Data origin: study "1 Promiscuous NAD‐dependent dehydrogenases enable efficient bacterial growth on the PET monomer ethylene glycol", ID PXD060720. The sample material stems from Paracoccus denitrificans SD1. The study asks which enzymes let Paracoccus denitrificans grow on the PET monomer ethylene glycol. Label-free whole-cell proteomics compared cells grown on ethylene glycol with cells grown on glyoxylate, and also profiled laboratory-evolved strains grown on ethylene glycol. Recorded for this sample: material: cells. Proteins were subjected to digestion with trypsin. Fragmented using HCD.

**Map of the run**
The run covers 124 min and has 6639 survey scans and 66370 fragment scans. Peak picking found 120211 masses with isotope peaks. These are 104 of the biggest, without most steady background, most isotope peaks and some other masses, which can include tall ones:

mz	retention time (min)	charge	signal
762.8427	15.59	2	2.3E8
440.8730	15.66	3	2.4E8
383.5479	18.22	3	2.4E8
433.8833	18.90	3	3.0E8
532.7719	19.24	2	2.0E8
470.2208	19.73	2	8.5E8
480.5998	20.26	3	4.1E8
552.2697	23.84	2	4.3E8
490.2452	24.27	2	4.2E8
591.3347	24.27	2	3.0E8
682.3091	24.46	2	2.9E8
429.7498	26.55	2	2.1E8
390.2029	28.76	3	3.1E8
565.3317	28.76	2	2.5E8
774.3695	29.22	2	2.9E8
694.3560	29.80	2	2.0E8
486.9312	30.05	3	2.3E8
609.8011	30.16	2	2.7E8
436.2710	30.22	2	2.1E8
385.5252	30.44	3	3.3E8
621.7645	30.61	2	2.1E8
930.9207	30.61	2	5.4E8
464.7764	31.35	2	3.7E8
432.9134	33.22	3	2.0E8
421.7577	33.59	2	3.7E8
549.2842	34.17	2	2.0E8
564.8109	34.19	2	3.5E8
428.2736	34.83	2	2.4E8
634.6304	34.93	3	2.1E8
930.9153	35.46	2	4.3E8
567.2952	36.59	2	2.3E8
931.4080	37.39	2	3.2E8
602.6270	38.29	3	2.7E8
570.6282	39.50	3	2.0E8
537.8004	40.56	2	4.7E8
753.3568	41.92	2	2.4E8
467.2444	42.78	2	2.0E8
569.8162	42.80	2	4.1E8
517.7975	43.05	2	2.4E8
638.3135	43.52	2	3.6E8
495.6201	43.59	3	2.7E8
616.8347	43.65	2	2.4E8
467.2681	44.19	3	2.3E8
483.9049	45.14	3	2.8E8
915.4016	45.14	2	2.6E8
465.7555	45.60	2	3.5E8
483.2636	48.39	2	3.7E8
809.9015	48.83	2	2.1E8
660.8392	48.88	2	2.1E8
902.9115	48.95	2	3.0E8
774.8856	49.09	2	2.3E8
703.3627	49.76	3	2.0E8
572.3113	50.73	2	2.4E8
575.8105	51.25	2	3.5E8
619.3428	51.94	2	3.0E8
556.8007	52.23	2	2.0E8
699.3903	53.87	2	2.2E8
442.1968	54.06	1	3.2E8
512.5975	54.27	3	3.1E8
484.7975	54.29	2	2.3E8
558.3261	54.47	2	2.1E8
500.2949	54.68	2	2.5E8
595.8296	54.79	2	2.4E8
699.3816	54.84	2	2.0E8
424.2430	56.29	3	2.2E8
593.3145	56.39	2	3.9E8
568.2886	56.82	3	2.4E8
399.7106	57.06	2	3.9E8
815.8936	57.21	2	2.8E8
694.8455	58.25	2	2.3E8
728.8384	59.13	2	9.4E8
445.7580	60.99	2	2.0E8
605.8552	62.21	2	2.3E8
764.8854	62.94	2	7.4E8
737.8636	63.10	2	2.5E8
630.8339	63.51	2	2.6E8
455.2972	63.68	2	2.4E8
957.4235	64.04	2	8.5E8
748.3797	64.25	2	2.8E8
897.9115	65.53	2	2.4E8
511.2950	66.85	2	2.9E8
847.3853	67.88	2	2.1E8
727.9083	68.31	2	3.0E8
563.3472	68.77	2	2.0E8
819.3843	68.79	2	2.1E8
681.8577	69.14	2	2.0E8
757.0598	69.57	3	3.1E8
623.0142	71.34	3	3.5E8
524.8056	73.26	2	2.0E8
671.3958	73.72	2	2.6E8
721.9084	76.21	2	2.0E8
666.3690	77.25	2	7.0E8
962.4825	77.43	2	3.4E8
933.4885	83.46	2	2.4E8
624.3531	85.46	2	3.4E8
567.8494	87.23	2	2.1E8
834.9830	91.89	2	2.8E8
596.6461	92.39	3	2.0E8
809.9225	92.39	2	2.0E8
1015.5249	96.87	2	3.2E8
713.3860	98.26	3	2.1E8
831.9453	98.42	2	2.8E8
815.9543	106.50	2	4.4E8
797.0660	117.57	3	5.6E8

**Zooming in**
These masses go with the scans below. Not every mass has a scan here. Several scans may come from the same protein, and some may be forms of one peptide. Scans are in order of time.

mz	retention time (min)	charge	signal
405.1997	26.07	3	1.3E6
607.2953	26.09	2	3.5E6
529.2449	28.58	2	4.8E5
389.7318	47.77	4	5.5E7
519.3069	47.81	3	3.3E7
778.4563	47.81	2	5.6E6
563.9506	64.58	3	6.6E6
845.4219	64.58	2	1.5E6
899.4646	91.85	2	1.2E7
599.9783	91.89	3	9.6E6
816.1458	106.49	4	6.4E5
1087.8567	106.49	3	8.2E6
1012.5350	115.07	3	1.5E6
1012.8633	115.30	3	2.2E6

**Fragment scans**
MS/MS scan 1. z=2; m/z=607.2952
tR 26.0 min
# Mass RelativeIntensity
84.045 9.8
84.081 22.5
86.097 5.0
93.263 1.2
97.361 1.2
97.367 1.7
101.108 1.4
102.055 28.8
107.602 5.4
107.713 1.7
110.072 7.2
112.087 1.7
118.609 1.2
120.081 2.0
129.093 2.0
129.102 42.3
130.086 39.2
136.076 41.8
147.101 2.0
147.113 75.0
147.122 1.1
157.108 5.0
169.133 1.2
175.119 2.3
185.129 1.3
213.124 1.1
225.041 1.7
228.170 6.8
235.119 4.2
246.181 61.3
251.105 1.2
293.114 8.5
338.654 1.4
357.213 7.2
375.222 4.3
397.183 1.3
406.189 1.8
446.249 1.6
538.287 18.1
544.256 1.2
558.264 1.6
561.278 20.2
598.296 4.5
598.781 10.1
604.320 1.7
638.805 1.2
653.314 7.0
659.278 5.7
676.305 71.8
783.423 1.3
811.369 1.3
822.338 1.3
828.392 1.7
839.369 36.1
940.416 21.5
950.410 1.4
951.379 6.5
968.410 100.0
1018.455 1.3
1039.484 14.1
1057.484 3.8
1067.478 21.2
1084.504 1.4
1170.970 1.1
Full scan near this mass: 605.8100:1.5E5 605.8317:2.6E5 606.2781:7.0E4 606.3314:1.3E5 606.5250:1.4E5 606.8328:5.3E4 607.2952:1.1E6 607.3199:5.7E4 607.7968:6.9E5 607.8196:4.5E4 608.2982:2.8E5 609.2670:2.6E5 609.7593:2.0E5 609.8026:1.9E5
Top candidate: RFAADDYEVK
Confidence: almost certain
Next best: none found
From: Periplasmic binding protein (Pden_2980, A1B6B9)
Interpreted peaks: 84.045: imm. E-18, 84.081: imm. K-17, 101.108: imm. K, 102.055: imm. E, 112.087: imm. R-17, 120.081: imm. F, 129.102: y1-18, 130.086: y1-17, 136.076: imm. Y, 147.113: y1, 228.170: y2-18, 246.181: y2, 293.114: int YE, 338.654: b6^2, 357.213: y3-18, 375.222: y3, 446.249: b4, 538.287: y4, 544.256: b5-17, 561.278: b5, 598.296: p-18^2, 598.781: p-17^2, 653.314: y5, 659.278: b6-17, 676.305: b6, 811.369: a7, 822.338: b7-17, 839.369: b7, 940.416: a8, 951.379: b8-17, 968.410: b8, 1039.484: a9, 1057.484: y9, 1067.478: b9

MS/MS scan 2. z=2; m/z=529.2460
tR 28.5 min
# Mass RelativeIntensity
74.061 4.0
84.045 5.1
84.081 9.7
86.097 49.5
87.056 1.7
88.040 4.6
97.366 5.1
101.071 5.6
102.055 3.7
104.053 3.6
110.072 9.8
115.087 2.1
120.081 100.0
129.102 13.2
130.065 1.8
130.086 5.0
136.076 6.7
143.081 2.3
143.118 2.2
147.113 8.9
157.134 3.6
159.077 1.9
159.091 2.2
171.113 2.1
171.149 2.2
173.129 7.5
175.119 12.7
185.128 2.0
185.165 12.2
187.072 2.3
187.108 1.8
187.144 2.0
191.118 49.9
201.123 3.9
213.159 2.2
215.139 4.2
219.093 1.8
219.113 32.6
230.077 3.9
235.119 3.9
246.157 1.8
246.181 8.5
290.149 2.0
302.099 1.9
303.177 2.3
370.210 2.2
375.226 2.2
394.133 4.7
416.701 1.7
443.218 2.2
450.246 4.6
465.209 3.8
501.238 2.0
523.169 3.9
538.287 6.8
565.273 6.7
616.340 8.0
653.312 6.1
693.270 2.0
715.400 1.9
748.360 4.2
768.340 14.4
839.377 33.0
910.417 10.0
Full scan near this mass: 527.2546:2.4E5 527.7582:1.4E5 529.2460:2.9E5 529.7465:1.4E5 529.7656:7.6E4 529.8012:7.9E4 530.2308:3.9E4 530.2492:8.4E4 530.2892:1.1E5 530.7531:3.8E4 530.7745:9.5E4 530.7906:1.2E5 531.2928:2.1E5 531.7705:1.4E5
Compared with scan 1, this peptide measures about 156.10 Da lighter. Shared peaks include scan 1's y1, y2, y3, y4 and y5. Shifted by that mass: that scan's b4 to 290.149 (b3 here).
Top candidate: FAADDYEVK
Confidence: almost certain
Next best: none found
From: Periplasmic binding protein (Pden_2980, A1B6B9)
Interpreted peaks: 84.045: imm. E-18, 84.081: imm. K-17, 88.040: imm. D, 102.055: imm. E, 115.087: int AA-28, 120.081: imm. F, 129.102: y1-18, 130.086: y1-17, 136.076: imm. Y, 143.081: int AA, 147.113: y1, 159.077: int AD-28, 187.072: int AD, 191.118: a2, 219.113: b2, 246.181: y2, 290.149: b3, 302.099: int ADD, 375.226: y3, 523.169: int DDYE, 538.287: y4, 653.312: y5, 768.340: y6, 839.377: y7, 910.417: y8

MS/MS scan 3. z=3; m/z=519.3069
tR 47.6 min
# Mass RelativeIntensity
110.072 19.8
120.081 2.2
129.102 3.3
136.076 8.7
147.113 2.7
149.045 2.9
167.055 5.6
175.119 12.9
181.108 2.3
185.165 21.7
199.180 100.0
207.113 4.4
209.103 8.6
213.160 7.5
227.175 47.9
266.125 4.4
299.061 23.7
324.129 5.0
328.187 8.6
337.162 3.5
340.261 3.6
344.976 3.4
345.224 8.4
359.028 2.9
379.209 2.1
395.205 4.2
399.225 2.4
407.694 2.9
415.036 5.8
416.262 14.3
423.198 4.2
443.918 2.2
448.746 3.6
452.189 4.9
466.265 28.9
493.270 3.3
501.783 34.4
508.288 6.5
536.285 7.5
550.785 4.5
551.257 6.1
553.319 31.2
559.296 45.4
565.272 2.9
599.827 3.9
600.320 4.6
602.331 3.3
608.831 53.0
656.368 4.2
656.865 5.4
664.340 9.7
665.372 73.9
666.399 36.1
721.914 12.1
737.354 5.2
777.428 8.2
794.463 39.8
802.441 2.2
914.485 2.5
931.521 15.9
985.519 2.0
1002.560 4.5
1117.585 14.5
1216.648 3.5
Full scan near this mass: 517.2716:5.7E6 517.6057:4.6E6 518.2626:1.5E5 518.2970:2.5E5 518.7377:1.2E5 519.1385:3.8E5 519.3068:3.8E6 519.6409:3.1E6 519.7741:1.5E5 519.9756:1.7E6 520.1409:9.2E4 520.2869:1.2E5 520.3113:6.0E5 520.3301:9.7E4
Top candidate: IIIVDAHQIHAGIR
Confidence: almost certain
Next best: none found
From: Periplasmic binding protein (Pden_2980, A1B6B9)
Interpreted peaks: 110.072: imm. H, 175.119: y1, 181.108: int AH-28, 185.165: int IV-28, 199.180: a2, 209.103: int AH, 213.160: int IV, 227.175: b2, 266.125: int HQ, 324.129: int DAH, 328.187: int IVD, 337.162: int AHQ, 340.261: b3, 345.224: y3, 379.209: int HQI, 399.225: int IVDA, 416.262: y4, 423.198: int VDAH, 443.918: y12^3, 452.189: int DAHQ, 466.265: y8^2, 493.270: y9-17^2, 501.783: y9^2, 550.785: y10-17^2, 553.319: y5, 559.296: y10^2, 599.827: y11-18^2, 600.320: y11-17^2, 608.831: y11^2, 656.368: y12-18^2, 656.865: y12-17^2, 665.372: y12^2, 666.399: y6, 721.914: y13^2, 794.463: y7, 931.521: y8, 1002.560: y9, 1117.585: y10, 1216.648: y11

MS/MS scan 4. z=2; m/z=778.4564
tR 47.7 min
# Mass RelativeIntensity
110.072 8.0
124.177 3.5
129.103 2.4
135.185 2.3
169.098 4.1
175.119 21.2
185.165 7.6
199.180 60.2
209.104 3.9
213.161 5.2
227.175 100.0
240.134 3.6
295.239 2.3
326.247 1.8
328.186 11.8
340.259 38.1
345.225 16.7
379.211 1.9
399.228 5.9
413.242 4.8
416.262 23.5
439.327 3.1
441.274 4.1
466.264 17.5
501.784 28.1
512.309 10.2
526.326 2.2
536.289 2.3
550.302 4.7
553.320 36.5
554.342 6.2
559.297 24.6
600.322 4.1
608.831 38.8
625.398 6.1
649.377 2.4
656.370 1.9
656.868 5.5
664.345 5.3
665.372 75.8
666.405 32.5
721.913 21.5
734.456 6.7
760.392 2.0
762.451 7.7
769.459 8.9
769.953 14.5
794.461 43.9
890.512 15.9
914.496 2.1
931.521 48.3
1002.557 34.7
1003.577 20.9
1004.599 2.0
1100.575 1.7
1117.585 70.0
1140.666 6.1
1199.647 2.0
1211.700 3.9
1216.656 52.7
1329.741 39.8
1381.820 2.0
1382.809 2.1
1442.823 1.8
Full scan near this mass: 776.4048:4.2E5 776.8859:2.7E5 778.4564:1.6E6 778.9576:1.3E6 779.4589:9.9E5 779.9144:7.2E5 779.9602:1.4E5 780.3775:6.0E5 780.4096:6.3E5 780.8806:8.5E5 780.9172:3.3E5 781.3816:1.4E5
The same neutral mass as scan 3, in a different charge state and at about the same time. The peaks in common include that scan's y9, y9^2, y10, y10^2, y11, y11^2, y12^2 and y13^2.
Top candidate: IIIVDAHQIHAGIR
Confidence: almost certain
Next best: none found
From: Periplasmic binding protein (Pden_2980, A1B6B9)
Interpreted peaks: 110.072: imm. H, 175.119: y1, 185.165: int IV-28, 199.180: a2, 209.104: int AH, 213.161: int IV, 227.175: b2, 328.186: int IVD, 340.259: b3, 345.225: y3, 379.211: int HQI, 416.262: y4, 439.327: b4, 441.274: int IIVD, 466.264: y8^2, 501.784: y9^2, 536.289: y5-17, 553.320: y5, 559.297: y10^2, 600.322: y11-17^2, 608.831: y11^2, 649.377: y6-17, 656.370: y12-18^2, 665.372: y12^2, 666.405: y6, 721.913: y13^2, 734.456: a7, 762.451: b7, 794.461: y7, 890.512: b8, 914.496: y8-17, 931.521: y8, 1002.557: y9, 1117.585: y10, 1211.700: b11, 1216.656: y11, 1329.741: y12, 1442.823: y13

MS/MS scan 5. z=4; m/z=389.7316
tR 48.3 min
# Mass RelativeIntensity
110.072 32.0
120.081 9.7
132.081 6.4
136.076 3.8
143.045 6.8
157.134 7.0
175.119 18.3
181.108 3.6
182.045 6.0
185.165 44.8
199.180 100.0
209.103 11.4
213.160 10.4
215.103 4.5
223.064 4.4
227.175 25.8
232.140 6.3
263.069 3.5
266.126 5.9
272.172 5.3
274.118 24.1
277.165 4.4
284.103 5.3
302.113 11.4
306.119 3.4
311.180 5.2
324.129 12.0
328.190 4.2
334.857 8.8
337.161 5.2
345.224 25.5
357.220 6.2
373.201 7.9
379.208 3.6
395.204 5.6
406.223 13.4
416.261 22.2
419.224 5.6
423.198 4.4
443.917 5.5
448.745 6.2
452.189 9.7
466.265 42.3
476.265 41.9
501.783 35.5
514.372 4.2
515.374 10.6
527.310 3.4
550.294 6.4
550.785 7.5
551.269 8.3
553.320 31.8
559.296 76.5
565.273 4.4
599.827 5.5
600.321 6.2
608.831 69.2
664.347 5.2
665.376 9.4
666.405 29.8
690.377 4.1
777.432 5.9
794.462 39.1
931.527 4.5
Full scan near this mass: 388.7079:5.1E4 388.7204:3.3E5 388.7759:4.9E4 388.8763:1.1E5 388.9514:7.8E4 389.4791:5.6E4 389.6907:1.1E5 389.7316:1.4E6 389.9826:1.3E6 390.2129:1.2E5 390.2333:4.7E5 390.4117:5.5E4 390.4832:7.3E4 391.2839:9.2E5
The same neutral mass as scan 4, at another charge. Recurring here: scan 4's y6, y7, y8, y8^2, y9^2, y10^2, y11^2 and y12^2.
Top candidate: IIIVDAHQIHAGIR
Confidence: almost certain
Next best: none found
From: Periplasmic binding protein (Pden_2980, A1B6B9)
Interpreted peaks: 110.072: imm. H, 175.119: y1, 181.108: int AH-28, 185.165: int IV-28, 199.180: a2, 209.103: int AH, 213.160: int IV, 215.103: int VD, 227.175: b2, 266.126: int HQ, 277.165: y5^2, 311.180: y8^3, 324.129: int DAH, 334.857: y9^3, 337.161: int AHQ, 345.224: y3, 373.201: y10^3, 379.208: int HQI, 406.223: y11^3, 416.261: y4, 423.198: int VDAH, 443.917: y12^3, 452.189: int DAHQ, 466.265: y8^2, 501.783: y9^2, 550.294: y10-18^2, 550.785: y10-17^2, 553.320: y5, 559.296: y10^2, 599.827: y11-18^2, 600.321: y11-17^2, 608.831: y11^2, 665.376: y12^2, 666.405: y6, 777.432: y7-17, 794.462: y7, 931.527: y8

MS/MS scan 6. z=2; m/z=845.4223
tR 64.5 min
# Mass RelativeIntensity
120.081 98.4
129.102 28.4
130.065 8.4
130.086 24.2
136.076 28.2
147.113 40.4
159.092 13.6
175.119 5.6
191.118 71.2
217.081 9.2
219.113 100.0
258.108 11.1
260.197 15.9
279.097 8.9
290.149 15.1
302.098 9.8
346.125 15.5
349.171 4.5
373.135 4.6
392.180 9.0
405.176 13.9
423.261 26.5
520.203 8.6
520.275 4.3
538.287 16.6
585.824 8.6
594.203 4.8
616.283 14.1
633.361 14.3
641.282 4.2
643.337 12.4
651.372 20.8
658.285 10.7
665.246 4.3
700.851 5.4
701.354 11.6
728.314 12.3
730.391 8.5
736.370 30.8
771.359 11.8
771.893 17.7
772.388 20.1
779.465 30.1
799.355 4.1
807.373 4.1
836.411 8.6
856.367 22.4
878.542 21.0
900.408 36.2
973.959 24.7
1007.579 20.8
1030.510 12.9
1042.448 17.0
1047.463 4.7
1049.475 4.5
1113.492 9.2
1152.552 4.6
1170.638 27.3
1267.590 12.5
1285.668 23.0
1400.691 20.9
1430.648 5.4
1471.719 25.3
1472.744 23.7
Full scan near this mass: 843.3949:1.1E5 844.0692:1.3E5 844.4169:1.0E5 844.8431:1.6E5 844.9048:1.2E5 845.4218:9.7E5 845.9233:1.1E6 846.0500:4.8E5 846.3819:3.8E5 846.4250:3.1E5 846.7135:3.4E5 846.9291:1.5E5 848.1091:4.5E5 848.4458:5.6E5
Compared with scan 2, the neutral mass is about 632.35 Da heavier. Shared peaks include scan 2's b2, b3 and y1. Shifted by that mass: that scan's y2 to 878.542 (y7 here), y3 to 1007.579 (y8 here), y4 to 1170.638 (y9 here), y5 to 1285.668 (y10 here), y6 to 1400.691 (y11 here).
Top candidate: FAADDYEVKLDYLK
Confidence: almost certain
Next best: none found
From: Periplasmic binding protein (Pden_2980, A1B6B9)
Interpreted peaks: 120.081: imm. F, 129.102: y1-18, 130.086: y1-17, 136.076: imm. Y, 147.113: y1, 191.118: a2, 219.113: b2, 258.108: int AAD, 260.197: y2, 279.097: int DY, 290.149: b3, 302.098: int ADD, 373.135: int AADD, 392.180: int YEV, 405.176: b4, 423.261: y3, 520.203: b5, 520.275: y4-18, 538.287: y4, 585.824: y9^2, 633.361: y5-18, 643.337: y10^2, 651.372: y5, 700.851: y11^2, 736.370: y12^2, 771.893: y13^2, 772.388: y13^2 iso1, 779.465: y6, 836.411: p-18^2, 878.542: y7, 1007.579: y8, 1152.552: b10, 1170.638: y9, 1267.590: b11, 1285.668: y10, 1400.691: y11, 1430.648: b12, 1471.719: y12

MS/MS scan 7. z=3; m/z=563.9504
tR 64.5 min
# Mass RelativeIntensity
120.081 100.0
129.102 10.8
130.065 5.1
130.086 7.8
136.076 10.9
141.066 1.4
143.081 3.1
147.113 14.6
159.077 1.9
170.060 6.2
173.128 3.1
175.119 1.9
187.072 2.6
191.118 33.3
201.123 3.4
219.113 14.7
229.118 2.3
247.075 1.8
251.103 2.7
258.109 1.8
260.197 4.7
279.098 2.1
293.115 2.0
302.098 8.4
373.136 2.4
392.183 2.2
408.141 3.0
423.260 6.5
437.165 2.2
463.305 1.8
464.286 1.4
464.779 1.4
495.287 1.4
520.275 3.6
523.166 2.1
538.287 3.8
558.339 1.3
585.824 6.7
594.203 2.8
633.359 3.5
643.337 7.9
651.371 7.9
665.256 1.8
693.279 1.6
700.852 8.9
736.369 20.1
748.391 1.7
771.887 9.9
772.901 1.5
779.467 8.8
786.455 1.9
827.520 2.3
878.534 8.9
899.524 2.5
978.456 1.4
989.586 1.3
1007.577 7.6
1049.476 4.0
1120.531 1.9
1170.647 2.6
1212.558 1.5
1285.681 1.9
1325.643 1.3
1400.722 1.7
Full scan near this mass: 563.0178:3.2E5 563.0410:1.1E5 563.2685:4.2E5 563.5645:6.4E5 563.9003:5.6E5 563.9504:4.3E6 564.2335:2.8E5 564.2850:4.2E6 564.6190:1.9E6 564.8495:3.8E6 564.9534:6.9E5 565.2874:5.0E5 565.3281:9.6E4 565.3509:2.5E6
The same neutral mass as scan 6, at another charge and at about the same time. Recurring here: that scan's y7, y8, y9, y9^2, y10^2, y11^2, y12^2 and y13^2.
Top candidate: FAADDYEVKLDYLK
Confidence: almost certain
Next best: none found
From: Periplasmic binding protein (Pden_2980, A1B6B9)
Interpreted peaks: 120.081: imm. F, 129.102: y1-18, 130.086: y1-17, 136.076: imm. Y, 143.081: int AA, 147.113: y1, 159.077: int AD-28, 187.072: int AD, 191.118: a2, 201.123: int EV-28, 219.113: b2, 229.118: int EV, 251.103: int DY-28, 258.109: int AAD, 260.197: y2, 279.098: int DY, 293.115: int YE, 302.098: int ADD, 373.136: int AADD, 392.183: int YEV, 408.141: int DYE, 423.260: y3, 495.287: y8-18^2, 520.275: y4-18, 523.166: int DDYE, 538.287: y4, 585.824: y9^2, 633.359: y5-18, 643.337: y10^2, 651.371: y5, 665.256: b6-18, 700.852: y11^2, 736.369: y12^2, 771.887: y13^2, 779.467: y6, 878.534: y7, 1007.577: y8, 1170.647: y9

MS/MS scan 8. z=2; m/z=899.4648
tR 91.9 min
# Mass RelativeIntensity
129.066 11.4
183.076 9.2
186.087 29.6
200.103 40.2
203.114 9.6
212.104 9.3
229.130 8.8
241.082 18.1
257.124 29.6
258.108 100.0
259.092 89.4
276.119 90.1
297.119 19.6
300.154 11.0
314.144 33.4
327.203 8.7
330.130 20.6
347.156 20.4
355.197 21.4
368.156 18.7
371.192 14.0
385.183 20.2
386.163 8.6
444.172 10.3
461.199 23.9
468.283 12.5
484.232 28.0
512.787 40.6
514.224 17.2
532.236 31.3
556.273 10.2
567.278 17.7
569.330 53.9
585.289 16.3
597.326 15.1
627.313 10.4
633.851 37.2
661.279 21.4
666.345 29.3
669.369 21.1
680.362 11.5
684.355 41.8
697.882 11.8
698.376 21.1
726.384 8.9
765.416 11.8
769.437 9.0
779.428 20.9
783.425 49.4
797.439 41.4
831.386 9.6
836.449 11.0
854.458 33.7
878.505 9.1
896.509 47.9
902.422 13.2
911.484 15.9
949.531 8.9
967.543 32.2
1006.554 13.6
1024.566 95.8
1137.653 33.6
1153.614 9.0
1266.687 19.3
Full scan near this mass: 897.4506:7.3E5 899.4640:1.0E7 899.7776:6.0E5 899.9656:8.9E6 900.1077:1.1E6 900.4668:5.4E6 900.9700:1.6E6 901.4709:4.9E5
Top candidate: IPSGIETVVAGIEAGGAQE
Confidence: almost certain
Next best: none found
From: Periplasmic binding protein (Pden_2980, A1B6B9)
Interpreted peaks: 129.066: int AG, 186.087: int AGG, 200.103: int AQ, 257.124: int GAQ, 258.108: y2-18, 259.092: y2-17, 276.119: y2, 300.154: int GIE, 314.144: int GGAQ, 327.203: a4, 330.130: y3-17, 347.156: y3, 355.197: b4, 371.192: int AGIE, 386.163: y4-18, 444.172: y5-17, 461.199: y5, 468.283: b5, 514.224: y6-18, 532.236: y6, 569.330: a6, 585.289: int PSGIET, 597.326: b6, 661.279: y7, 680.362: b7-18, 698.376: b7, 779.428: b8-18, 797.439: b8, 831.386: y9, 878.505: b9-18, 896.509: b9, 902.422: y10, 949.531: b10-18, 967.543: b10, 1006.554: b11-18, 1024.566: b11, 1137.653: b12, 1266.687: b13

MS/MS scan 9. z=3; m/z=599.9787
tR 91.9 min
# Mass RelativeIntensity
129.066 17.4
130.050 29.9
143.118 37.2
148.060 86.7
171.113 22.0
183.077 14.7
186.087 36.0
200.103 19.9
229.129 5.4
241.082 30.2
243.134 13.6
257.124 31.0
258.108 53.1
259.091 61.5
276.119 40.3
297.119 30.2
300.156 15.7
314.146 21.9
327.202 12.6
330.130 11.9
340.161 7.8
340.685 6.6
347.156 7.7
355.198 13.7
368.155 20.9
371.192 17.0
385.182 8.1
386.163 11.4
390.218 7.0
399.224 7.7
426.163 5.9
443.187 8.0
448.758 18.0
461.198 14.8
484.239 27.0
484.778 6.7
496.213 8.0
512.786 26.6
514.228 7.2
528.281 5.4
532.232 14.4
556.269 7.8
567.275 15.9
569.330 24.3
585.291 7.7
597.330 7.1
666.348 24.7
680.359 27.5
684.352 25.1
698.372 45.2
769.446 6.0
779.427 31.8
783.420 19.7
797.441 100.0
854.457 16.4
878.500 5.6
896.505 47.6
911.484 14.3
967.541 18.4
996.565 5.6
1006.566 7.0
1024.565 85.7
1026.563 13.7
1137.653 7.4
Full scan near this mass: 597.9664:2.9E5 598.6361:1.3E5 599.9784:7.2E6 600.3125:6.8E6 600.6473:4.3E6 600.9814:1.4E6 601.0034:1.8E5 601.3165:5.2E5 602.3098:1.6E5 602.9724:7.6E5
Same neutral mass as scan 8, in a different charge state and at about the same time. Recurring here: scan 8's b9, b10, b11, b12, y2, y3, y5 and y6.
Top candidate: IPSGIETVVAGIEAGGAQE
Confidence: almost certain
Next best: none found
From: Periplasmic binding protein (Pden_2980, A1B6B9)
Interpreted peaks: 129.066: int AG, 130.050: y1-18, 143.118: int GI-28, 148.060: y1, 171.113: int GI, 186.087: int AGG, 200.103: int AQ, 243.134: int IE, 257.124: int GAQ, 258.108: y2-18, 259.091: y2-17, 276.119: y2, 300.156: int GIE, 314.146: int GGAQ, 327.202: a4, 330.130: y3-17, 347.156: y3, 355.198: b4, 371.192: int AGIE, 386.163: y4-18, 443.187: y5-18, 461.198: y5, 484.239: int PSGIE, 514.228: y6-18, 532.232: y6, 569.330: a6, 585.291: int PSGIET, 597.330: b6, 680.359: b7-18, 698.372: b7, 769.446: a8, 779.427: b8-18, 797.441: b8, 878.500: b9-18, 896.505: b9, 967.541: b10, 1006.566: b11-18, 1024.565: b11, 1137.653: b12

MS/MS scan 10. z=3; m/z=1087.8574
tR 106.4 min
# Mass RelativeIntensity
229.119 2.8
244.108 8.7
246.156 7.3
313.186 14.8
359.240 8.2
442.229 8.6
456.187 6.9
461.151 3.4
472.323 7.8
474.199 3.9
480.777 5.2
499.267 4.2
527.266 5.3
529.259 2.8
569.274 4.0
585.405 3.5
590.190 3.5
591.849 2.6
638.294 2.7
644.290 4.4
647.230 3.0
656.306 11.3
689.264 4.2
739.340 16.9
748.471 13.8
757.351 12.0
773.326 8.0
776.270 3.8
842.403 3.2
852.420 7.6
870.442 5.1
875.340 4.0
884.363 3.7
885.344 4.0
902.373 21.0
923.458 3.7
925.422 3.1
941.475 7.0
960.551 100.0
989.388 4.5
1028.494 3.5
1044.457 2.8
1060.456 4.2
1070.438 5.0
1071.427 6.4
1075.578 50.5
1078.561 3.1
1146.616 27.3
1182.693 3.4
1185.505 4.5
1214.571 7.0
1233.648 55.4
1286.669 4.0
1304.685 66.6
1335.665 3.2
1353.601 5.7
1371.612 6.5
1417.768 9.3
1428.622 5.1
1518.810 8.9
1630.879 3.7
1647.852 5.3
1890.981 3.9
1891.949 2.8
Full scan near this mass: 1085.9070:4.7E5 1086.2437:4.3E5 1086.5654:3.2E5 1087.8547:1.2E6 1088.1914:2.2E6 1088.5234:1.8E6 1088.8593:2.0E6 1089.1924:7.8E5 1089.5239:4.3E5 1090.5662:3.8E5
Top candidate: NVVESDEEWPSVGWETIASADPDYIIIAR
Confidence: almost certain
Next best: none found
From: Periplasmic binding protein (Pden_2980, A1B6B9)
Interpreted peaks: 229.119: int VE, 244.108: int GW, 246.156: y2, 313.186: b3, 359.240: y3, 442.229: b4, 461.151: int ESDE, 472.323: y4, 474.199: int GWET, 480.777: y8^2, 529.259: b5, 585.405: y5, 644.290: b6, 656.306: int PSVGWE, 748.471: y6, 773.326: b7, 884.363: b8-18, 885.344: b8-17, 902.373: b8, 960.551: y8, 1070.438: b9-18, 1071.427: b9-17, 1075.578: y9, 1078.561: y20-18^2, 1146.616: y10, 1185.505: b10, 1233.648: y11, 1286.669: y12-18, 1304.685: y12, 1353.601: b12-18, 1371.612: b12, 1417.768: y13, 1428.622: b13, 1518.810: y14, 1647.852: y15

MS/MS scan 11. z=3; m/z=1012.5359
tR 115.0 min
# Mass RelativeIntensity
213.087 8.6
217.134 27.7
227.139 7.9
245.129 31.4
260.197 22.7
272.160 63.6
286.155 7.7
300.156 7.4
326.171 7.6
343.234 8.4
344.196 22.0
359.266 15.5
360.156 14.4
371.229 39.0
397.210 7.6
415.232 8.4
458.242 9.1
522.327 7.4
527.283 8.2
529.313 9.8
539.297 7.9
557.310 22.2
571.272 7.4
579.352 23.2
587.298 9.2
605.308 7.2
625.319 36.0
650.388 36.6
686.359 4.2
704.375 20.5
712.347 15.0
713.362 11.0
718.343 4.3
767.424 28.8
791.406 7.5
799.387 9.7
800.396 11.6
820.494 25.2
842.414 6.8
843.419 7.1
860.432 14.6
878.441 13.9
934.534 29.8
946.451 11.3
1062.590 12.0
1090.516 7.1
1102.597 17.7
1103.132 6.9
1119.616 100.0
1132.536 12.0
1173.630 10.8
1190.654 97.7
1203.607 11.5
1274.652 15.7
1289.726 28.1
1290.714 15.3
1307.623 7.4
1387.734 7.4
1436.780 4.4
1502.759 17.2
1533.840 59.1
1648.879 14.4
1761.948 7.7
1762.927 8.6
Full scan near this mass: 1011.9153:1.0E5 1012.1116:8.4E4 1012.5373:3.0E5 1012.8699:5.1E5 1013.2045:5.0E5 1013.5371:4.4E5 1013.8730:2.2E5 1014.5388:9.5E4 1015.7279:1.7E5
Top candidate: TAVVWFSSPDLALDPFVAGQNGIAGYVLK
Confidence: almost certain
Next best: none found
From: Periplasmic binding protein (Pden_2980, A1B6B9)
Interpreted peaks: 213.087: int PD, 217.134: int PF-28, 245.129: int PF, 260.197: y2, 272.160: b3, 286.155: int VW, 300.156: int DLA, 326.171: int PDL, 343.234: a4, 344.196: int PFV, 359.266: y3, 360.156: int DPF, 371.229: b4, 397.210: int PDLA, 415.232: int PFVA, 522.327: y4, 529.313: a5, 539.297: b5-18, 557.310: b5, 579.352: y5, 625.319: int PDLALD, 650.388: y6, 686.359: b6-18, 704.375: b6, 767.424: y15^2, 791.406: b7, 820.494: y8, 860.432: b8-18, 878.441: b8, 934.534: y9, 1062.590: y10, 1090.516: b10, 1102.597: y11-17, 1119.616: y11, 1173.630: y12-17, 1190.654: y12, 1203.607: b11, 1274.652: b12, 1289.726: y13, 1387.734: b13, 1436.780: y14, 1502.759: b14, 1533.840: y15, 1648.879: y16, 1761.948: y17

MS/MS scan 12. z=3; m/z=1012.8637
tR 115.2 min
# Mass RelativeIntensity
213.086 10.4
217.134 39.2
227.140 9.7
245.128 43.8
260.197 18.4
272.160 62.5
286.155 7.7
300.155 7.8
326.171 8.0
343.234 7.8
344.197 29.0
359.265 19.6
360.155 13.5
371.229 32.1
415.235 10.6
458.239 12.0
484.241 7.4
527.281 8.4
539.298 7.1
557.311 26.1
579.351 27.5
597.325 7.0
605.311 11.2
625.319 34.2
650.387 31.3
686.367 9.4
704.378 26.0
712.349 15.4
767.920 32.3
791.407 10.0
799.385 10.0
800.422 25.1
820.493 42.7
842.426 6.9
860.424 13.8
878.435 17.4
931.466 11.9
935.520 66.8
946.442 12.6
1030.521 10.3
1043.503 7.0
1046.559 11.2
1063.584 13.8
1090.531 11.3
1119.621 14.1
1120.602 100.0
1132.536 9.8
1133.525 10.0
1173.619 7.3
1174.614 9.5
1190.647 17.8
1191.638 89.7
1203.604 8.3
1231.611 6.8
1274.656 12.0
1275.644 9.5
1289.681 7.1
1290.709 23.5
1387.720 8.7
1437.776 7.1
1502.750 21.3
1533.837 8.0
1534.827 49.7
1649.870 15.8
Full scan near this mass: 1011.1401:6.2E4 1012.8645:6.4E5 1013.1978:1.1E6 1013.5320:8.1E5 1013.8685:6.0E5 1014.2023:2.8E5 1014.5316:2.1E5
Against scan 11, this peptide measures about 0.98 Da heavier. The peaks in common include that scan's b12, b13, b14, y2, y3, y5, y6 and y8. Shifted by that mass: that scan's y9 to 935.520, y10 to 1063.584, y11 to 1120.602, y12 to 1191.638, y13 to 1290.709.
Top candidate: TAVVWFSSPDLALDPFVAGQN(+0.98)GIAGYVLK
Confidence: almost certain
Next best: none found
From: Periplasmic binding protein (Pden_2980, A1B6B9)
Interpreted peaks: 213.086: int PD, 217.134: int PF-28, 245.128: int PF, 260.197: y2, 272.160: b3, 286.155: int VW, 300.155: int DLA, 326.171: int PDL, 343.234: a4, 344.197: int PFV, 359.265: y3, 360.155: int DPF, 371.229: b4, 415.235: int PFVA, 539.298: b5-18, 557.311: b5, 579.351: y5, 625.319: int PDLALD, 650.387: y6, 686.367: b6-18, 704.378: b6, 767.920: y15^2, 791.407: b7, 820.493: y8, 860.424: b8-18, 878.435: b8, 935.520: y9, 1046.559: y10-17, 1063.584: y10, 1090.531: b10, 1120.602: y11, 1174.614: y12-17, 1191.638: y12, 1203.604: b11, 1274.656: b12, 1290.709: y13, 1387.720: b13, 1437.776: y14, 1502.750: b14, 1534.827: y15, 1649.870: y16

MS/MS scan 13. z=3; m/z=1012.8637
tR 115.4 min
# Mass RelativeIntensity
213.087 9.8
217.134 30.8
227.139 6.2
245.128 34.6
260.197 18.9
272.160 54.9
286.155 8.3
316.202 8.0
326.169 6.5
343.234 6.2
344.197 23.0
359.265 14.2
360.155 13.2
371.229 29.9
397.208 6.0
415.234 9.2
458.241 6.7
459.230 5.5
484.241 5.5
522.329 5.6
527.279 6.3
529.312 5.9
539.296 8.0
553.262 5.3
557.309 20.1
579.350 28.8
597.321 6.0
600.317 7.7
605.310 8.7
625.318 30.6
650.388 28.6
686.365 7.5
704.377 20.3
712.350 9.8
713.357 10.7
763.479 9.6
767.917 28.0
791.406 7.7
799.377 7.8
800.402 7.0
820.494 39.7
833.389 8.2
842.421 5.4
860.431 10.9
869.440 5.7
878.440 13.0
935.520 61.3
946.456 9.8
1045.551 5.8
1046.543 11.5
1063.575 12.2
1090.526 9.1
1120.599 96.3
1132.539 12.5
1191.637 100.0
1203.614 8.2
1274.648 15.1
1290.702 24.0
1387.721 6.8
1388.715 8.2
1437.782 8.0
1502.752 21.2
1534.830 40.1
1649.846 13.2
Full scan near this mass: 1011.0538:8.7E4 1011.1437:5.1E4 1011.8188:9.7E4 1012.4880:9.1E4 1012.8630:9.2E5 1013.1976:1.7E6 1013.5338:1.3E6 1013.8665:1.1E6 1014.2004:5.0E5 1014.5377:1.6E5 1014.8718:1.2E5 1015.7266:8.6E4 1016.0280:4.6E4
Same precursor as scan 12 and at about the same time. Recurring here: that scan's y10, y11, y12, y13, y14, y15, y15^2 and y16.
Top candidate: TAVVWFSSPDLALDPFVAGQN(+0.98)GIAGYVLK
Confidence: almost certain
Next best: none found
From: Periplasmic binding protein (Pden_2980, A1B6B9)
Interpreted peaks: 213.087: int PD, 217.134: int PF-28, 245.128: int PF, 260.197: y2, 272.160: b3, 286.155: int VW, 326.169: int PDL, 343.234: a4, 344.197: int PFV, 359.265: y3, 360.155: int DPF, 371.229: b4, 397.208: int PDLA, 415.234: int PFVA, 522.329: y4, 529.312: a5, 539.296: b5-18, 557.309: b5, 579.350: y5, 600.317: int PFVAGQ, 625.318: int PDLALD, 650.388: y6, 686.365: b6-18, 704.377: b6, 767.917: y15^2, 791.406: b7, 820.494: y8, 860.431: b8-18, 878.440: b8, 935.520: y9, 1046.543: y10-17, 1063.575: y10, 1090.526: b10, 1120.599: y11, 1191.637: y12, 1203.614: b11, 1274.648: b12, 1290.702: y13, 1387.721: b13, 1388.715: b13 iso1, 1437.782: y14, 1502.752: b14, 1534.830: y15, 1649.846: y16

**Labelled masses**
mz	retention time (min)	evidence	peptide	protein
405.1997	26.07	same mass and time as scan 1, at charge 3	RFAADDYEVK	Periplasmic binding protein (A1B6B9)
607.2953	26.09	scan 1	RFAADDYEVK	Periplasmic binding protein (A1B6B9)
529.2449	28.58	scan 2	FAADDYEVK	Periplasmic binding protein (A1B6B9)
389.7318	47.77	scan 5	IIIVDAHQIHAGIR	Periplasmic binding protein (A1B6B9)
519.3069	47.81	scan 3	IIIVDAHQIHAGIR	Periplasmic binding protein (A1B6B9)
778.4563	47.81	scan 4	IIIVDAHQIHAGIR	Periplasmic binding protein (A1B6B9)
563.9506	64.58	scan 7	FAADDYEVKLDYLK	Periplasmic binding protein (A1B6B9)
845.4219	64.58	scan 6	FAADDYEVKLDYLK	Periplasmic binding protein (A1B6B9)
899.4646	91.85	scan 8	IPSGIETVVAGIEAGGAQE	Periplasmic binding protein (A1B6B9)
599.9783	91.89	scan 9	IPSGIETVVAGIEAGGAQE	Periplasmic binding protein (A1B6B9)
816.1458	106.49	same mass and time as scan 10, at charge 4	NVVESDEEWPSVGWETIASADPDYIIIAR	Periplasmic binding protein (A1B6B9)
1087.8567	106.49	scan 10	NVVESDEEWPSVGWETIASADPDYIIIAR	Periplasmic binding protein (A1B6B9)
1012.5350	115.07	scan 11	TAVVWFSSPDLALDPFVAGQNGIAGYVLK	Periplasmic binding protein (A1B6B9)
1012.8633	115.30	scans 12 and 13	TAVVWFSSPDLALDPFVAGQN(+0.98)GIAGYVLK	Periplasmic binding protein (A1B6B9)

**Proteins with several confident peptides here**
- Scans 1, 2, 3, 4, 5, 6, 7, 8, 9, 10, 11, 12 and 13: 7 peptides of Periplasmic binding protein (Pden_2980, A1B6B9). These scans cover residues 207-235, 241-269, 274-288 and 304-336 of its 336 residues.